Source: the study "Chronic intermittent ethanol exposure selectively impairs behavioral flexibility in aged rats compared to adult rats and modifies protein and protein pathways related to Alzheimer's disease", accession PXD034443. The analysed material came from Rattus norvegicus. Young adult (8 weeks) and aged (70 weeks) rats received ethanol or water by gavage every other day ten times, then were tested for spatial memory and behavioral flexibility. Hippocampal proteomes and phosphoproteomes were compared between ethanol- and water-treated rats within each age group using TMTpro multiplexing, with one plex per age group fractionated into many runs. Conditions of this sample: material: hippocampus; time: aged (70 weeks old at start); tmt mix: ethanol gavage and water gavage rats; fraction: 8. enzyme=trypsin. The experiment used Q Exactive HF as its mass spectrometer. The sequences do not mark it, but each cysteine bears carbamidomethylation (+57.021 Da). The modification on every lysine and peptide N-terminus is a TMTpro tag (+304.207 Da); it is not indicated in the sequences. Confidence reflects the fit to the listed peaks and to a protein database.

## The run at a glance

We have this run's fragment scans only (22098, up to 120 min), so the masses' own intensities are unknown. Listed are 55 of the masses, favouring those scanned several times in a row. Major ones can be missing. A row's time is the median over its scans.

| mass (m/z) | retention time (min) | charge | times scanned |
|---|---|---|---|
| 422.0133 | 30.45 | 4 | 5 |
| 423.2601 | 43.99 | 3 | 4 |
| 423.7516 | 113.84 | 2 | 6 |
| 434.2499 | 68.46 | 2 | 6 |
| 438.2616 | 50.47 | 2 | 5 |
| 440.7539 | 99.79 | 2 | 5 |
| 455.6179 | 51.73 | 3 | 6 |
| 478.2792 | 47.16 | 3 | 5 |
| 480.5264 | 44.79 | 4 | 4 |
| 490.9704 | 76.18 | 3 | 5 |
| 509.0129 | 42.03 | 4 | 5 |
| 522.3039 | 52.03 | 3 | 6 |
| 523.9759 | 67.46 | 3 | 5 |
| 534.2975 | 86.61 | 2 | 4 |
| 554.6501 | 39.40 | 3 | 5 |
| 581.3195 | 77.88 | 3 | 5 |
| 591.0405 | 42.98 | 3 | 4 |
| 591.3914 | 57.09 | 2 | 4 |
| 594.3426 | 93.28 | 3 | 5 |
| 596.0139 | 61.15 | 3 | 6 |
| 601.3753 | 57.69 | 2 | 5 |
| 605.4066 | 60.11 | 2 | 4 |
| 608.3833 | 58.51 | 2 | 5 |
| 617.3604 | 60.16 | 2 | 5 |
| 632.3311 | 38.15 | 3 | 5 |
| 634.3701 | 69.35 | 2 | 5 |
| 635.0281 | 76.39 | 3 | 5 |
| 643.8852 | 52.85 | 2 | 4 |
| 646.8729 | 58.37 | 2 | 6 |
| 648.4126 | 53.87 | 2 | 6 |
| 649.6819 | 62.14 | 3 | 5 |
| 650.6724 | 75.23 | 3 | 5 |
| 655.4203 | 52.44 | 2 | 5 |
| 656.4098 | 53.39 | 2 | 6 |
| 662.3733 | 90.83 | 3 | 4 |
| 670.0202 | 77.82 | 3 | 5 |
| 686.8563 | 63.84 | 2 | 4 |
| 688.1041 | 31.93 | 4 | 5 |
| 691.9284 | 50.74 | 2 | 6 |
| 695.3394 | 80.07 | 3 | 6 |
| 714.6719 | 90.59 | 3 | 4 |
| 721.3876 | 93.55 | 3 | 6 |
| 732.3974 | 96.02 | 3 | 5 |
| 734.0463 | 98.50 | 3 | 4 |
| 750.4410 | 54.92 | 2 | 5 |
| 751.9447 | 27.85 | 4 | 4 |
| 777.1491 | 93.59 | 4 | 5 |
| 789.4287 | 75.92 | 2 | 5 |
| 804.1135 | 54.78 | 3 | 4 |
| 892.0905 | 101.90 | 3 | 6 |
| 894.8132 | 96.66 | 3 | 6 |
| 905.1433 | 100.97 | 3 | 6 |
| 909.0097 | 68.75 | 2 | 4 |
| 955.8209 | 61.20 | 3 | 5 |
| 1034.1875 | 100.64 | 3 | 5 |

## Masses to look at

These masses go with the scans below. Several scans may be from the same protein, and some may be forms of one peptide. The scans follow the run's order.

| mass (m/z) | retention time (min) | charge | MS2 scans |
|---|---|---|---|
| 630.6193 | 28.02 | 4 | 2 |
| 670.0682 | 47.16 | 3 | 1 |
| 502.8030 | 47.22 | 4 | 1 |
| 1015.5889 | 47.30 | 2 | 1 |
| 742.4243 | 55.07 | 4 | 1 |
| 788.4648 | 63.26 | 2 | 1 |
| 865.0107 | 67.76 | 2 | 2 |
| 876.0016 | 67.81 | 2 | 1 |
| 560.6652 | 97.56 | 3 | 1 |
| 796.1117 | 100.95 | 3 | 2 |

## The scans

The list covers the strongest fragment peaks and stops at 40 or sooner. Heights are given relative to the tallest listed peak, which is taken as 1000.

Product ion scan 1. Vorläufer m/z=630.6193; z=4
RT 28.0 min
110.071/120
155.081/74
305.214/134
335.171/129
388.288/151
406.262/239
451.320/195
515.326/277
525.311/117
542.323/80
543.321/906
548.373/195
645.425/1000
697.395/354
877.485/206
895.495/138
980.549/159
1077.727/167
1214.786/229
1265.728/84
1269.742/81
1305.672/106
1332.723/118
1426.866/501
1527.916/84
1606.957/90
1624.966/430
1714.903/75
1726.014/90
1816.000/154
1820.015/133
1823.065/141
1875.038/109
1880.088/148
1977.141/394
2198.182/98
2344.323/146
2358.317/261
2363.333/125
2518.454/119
Sequence: THPGPTPTPDHKPPK (confidence 0.99)
From: SRC kinase signaling inhibitor 1 (Srcin1, Q9QXY2)
Fragment annotation:
mz,ion
110.07,immonium H
155.08,int. PG
305.21,whole tag
406.26,b1
451.32,y1
515.33,a2
525.31,b2-18
542.32,y9(3+)
543.32,b2
548.37,y2
645.43,y3
697.40,b4
877.49,b6-18
895.50,b6
980.55,int. PTPDHK
1077.73,y4
1214.79,y5
1305.67,b10
1426.87,y7
1527.92,y8
1606.96,y9-18
1624.97,y9
1726.01,y10
1823.07,y11
1875.04,b12
1880.09,y12
1977.14,y13

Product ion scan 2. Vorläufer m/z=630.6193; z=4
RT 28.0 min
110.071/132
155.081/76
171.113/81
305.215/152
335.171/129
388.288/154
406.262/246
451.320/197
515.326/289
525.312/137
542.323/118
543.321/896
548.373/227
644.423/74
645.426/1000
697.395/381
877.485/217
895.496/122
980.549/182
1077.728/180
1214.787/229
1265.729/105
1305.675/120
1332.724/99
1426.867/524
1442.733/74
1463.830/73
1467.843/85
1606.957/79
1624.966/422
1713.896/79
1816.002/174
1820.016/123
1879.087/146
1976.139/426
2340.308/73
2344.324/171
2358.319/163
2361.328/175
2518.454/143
The same precursor as scan 1 and at about the same time. Recurring here: that scan's y1, y2, y3, y4, y5, y7, y9 and y9(3+).
Sequence: THPGPTPTPDHKPPK (confidence 0.99)
From: SRC kinase signaling inhibitor 1 (Srcin1, Q9QXY2)
Fragment annotation:
mz,ion
110.07,immonium H
155.08,int. PG
305.22,whole tag
406.26,b1
451.32,y1
515.33,a2
525.31,b2-18
542.32,y9(3+)
543.32,b2
548.37,y2
645.43,y3
697.40,b4
877.49,b6-18
895.50,b6
980.55,int. PTPDHK
1077.73,y4
1214.79,y5
1305.68,b10
1426.87,y7
1442.73,b11
1606.96,y9-18
1624.97,y9

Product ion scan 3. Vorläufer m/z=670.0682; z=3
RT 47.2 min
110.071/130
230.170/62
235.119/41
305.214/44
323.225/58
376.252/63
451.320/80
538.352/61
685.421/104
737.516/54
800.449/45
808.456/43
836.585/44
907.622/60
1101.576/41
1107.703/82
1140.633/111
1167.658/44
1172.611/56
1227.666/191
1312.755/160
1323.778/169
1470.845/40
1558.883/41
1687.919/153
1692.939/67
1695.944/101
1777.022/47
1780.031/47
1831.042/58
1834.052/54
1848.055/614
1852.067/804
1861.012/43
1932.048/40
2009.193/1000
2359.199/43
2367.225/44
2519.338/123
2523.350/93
Sequence: KVAAETDFSK (confidence 0.99)
From: SRC kinase signaling inhibitor 1 (Srcin1, Q9QXY2)
Fragment annotation:
mz,ion
305.21,whole tag
451.32,y1
538.35,y2
685.42,y3
737.52,b1
800.45,y4
836.59,b2
907.62,b3
1101.58,y7
1107.70,b5
1172.61,y8
1323.78,b7
1470.85,b8

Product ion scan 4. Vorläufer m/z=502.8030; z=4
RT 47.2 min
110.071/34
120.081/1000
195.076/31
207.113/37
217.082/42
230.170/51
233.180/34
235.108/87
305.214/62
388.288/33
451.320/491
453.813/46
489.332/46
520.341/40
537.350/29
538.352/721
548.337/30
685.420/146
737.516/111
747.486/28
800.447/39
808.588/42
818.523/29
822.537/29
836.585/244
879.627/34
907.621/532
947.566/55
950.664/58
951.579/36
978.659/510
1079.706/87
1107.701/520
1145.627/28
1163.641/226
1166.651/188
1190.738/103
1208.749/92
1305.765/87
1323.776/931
Same neutral mass as scan 3, at another charge and at about the same time. Recurring here: scan 3's b2, b3, b5, b7, y1, y2, y3 and y4.
Sequence: KVAAETDFSK (confidence 0.99)
From: SRC kinase signaling inhibitor 1 (Srcin1, Q9QXY2)
Fragment annotation:
mz,ion
120.08,immonium F
207.11,int. FS-28
217.08,int. TD
235.11,int. FS
305.21,whole tag
451.32,y1
520.34,y2-18
538.35,y2
685.42,y3
737.52,b1
800.45,y4
808.59,a2
836.59,b2
879.63,a3
907.62,b3
950.66,a4
978.66,b4
1079.71,a5
1107.70,b5
1190.74,b6-18
1208.75,b6
1305.77,b7-18
1323.78,b7

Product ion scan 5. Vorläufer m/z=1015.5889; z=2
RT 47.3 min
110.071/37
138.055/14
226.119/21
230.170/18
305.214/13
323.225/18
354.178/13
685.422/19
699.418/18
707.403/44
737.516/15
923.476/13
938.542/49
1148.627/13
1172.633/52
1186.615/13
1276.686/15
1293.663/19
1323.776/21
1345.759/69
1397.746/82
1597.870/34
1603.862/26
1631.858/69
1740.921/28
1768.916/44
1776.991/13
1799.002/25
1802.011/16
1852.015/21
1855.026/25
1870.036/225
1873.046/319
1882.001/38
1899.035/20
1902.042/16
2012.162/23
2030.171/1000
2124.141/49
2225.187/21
Sequence: KVAAETDFSK plus a sodium ion in place of a proton (+21.982 Da), site not determined (confidence 0.40)
From: SRC kinase signaling inhibitor 1 (Srcin1, Q9QXY2), if the peptide is right
Fragment annotation:
mz,ion
305.21,whole tag
685.42,y3
737.52,b1
923.48,y5
1293.66,y9
1345.76,b7
2030.17,parent

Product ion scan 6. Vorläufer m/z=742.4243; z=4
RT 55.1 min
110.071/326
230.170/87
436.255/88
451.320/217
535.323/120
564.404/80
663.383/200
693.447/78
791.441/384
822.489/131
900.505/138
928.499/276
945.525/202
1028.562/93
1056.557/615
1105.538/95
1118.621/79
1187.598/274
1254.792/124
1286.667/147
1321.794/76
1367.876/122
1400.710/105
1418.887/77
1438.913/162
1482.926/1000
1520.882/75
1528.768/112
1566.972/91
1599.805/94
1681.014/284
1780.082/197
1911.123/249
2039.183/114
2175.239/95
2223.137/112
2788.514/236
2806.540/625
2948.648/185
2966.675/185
Sequence: MVQQHQMVNQALKEEIK (confidence 0.99)
From: BolA family member 3 (Bola3, A0ABK0LLV6)
Fragment annotation:
mz,ion
110.07,immonium H
436.26,b1
451.32,y1
535.32,b2
564.40,y2
663.38,b3
693.45,y3
791.44,b4
822.49,y4
900.51,a5
928.50,b5
1028.56,a6
1056.56,b6
1187.60,b7
1254.79,y5
1286.67,b8
1367.88,y6
1400.71,b9
1438.91,y7
1528.77,b10
1566.97,y8
1599.81,b11
1681.01,y9
1780.08,y10
1911.12,y11
2039.18,y12
2966.68,parent

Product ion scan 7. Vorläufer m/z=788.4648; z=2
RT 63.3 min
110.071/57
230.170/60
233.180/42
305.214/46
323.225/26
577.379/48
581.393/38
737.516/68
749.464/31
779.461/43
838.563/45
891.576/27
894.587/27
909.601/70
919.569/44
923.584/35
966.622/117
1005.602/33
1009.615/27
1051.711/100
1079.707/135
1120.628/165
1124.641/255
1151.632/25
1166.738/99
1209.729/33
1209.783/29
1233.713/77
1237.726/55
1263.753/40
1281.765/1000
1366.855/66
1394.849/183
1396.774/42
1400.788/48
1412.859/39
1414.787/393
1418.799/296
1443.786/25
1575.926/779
Sequence: KTAGLSDLY (confidence 0.99)
From: Tumor susceptibility gene 101 protein (Tsg101, Q6IRE4)
Fragment annotation:
mz,ion
305.21,whole tag
737.52,b1
779.46,parent-18(2+)
838.56,b2
909.60,b3
966.62,b4
1051.71,a5
1079.71,b5
1166.74,b6
1263.75,b7-18
1281.77,b7
1366.86,a8
1394.85,b8
1575.93,parent

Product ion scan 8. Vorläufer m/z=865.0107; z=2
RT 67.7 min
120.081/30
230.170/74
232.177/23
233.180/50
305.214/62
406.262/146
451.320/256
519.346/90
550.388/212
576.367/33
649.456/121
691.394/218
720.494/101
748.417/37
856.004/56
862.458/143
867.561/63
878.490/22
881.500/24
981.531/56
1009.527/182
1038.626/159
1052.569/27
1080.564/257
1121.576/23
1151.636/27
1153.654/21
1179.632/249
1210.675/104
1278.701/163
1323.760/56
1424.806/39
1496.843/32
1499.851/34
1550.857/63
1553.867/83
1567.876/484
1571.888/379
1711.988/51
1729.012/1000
Sequence: TIGDGNFAVVK (confidence 0.99)
From: Serine/threonine-protein kinase DCLK1 (Dclk1, A0A8I5ZWQ8)
Fragment annotation:
mz,ion
120.08,immonium F
305.21,whole tag
406.26,b1
451.32,y1
519.35,b2
550.39,y2
576.37,b3
649.46,y3
691.39,b4
720.49,y4
748.42,b5
856.00,parent-18(2+)
862.46,b6
867.56,y5
981.53,a7
1009.53,b7
1038.63,y7
1052.57,a8
1080.56,b8
1151.64,a9
1153.65,y8
1179.63,b9
1210.68,y9
1278.70,b10
1323.76,y10
1729.01,parent

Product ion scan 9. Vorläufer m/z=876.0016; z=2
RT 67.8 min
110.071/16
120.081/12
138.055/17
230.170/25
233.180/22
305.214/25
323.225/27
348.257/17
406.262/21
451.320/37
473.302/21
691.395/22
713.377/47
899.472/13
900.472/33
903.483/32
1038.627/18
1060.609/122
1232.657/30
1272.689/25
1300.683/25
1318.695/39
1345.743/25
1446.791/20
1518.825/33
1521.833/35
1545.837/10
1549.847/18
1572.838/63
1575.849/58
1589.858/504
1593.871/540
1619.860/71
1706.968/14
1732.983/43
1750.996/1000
Sequence: TIGDGNFAVVK with a sodium ion in place of a proton (+21.982 Da) (unlocalised) (confidence 0.40)
From: Serine/threonine-protein kinase DCLK1 (Dclk1, A0A8I5ZWQ8), if the peptide is right
Fragment annotation:
mz,ion
120.08,immonium F
305.21,whole tag
406.26,b1
451.32,y1
713.38,b4
1038.63,y7
1232.66,y9
1272.69,a10
1300.68,b10
1345.74,y10
1751.00,parent

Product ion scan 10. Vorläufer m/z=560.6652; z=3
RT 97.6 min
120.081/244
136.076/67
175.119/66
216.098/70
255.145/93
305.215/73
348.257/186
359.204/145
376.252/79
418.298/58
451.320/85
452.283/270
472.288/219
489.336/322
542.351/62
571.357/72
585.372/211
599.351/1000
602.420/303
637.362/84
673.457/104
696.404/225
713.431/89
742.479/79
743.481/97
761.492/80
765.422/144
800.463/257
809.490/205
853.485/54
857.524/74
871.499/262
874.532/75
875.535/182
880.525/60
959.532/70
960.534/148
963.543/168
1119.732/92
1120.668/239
Sequence: FFPLASQLLSPR (confidence 0.99)
From: Methyltransferase HEMK2 (N6amt1, D4ACA2)
Fragment annotation:
mz,ion
120.08,immonium F
175.12,y1
216.10,int. SQ
255.15,y2-17
305.22,whole tag
359.20,y3
452.28,b1
472.29,y4
571.36,a2
585.37,y5
599.35,b2
696.40,b3
713.43,y6
800.46,y7
809.49,b4
853.49,y8-18
871.50,y8
880.53,b5

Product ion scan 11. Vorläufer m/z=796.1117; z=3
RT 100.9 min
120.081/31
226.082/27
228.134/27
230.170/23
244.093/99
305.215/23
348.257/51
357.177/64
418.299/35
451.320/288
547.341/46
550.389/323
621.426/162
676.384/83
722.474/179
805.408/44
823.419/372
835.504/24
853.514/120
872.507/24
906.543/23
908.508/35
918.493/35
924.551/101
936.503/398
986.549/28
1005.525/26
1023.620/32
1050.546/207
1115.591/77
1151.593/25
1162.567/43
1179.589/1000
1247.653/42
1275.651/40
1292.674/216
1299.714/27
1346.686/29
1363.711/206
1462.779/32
Sequence: LEEM(+15.99)INELAVAMTAVK (confidence 0.99)
From: Transmembrane emp24 domain-containing protein 2 (Tmed2, Q63524)
Fragment annotation:
mz,ion
226.08,int. NE-18
228.13,int. IN
244.09,int. NE
305.22,whole tag
357.18,int. INE
418.30,b1
451.32,y1
547.34,b2
550.39,y2
621.43,y3
676.38,b3
722.47,y4
805.41,b4-18
823.42,b4
835.50,y5-18
853.51,y5
872.51,b5-64
906.54,y6-18
908.51,a5
918.49,b5-18
924.55,y6
936.50,b5
986.55,b6-64
1023.62,y7
1050.55,b6
1115.59,b7-64
1151.59,a7
1162.57,b7-17
1179.59,b7
1275.65,b8-17
1292.67,b8
1299.71,b9-64
1346.69,b9-17
1363.71,b9
1462.78,b10

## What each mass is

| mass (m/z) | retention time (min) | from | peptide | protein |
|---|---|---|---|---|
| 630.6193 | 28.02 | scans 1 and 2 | THPGPTPTPDHKPPK | Srcin1 |
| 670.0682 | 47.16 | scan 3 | KVAAETDFSK | Srcin1 |
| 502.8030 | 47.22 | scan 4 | KVAAETDFSK | Srcin1 |
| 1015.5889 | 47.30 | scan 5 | KVAAETDFSK with a sodium ion in place of a proton (+21.982 Da) (unlocalised) (only a guess) | Srcin1, if the peptide is right |
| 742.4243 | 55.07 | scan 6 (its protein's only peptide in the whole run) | MVQQHQMVNQALKEEIK | Bola3 (rests on one peptide) |
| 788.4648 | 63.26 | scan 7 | KTAGLSDLY | Tsg101 |
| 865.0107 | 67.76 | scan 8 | TIGDGNFAVVK | Dclk1 |
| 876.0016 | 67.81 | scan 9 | TIGDGNFAVVK plus a sodium ion in place of a proton (+21.982 Da), site not determined (only a guess) | Dclk1, if the peptide is right |
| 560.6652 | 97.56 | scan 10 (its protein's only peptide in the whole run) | FFPLASQLLSPR | N6amt1 (rests on one peptide) |
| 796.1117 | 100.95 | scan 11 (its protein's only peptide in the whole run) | LEEM(+15.99)INELAVAMTAVK | Tmed2 (rests on one peptide) |

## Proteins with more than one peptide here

- Scans 1, 2, 3 and 4: 2 peptides of SRC kinase signaling inhibitor 1 (Srcin1, Q9QXY2). These scans cover residues 881-890 and 988-1002 of its 1197 residues. Scan 5 may belong here too.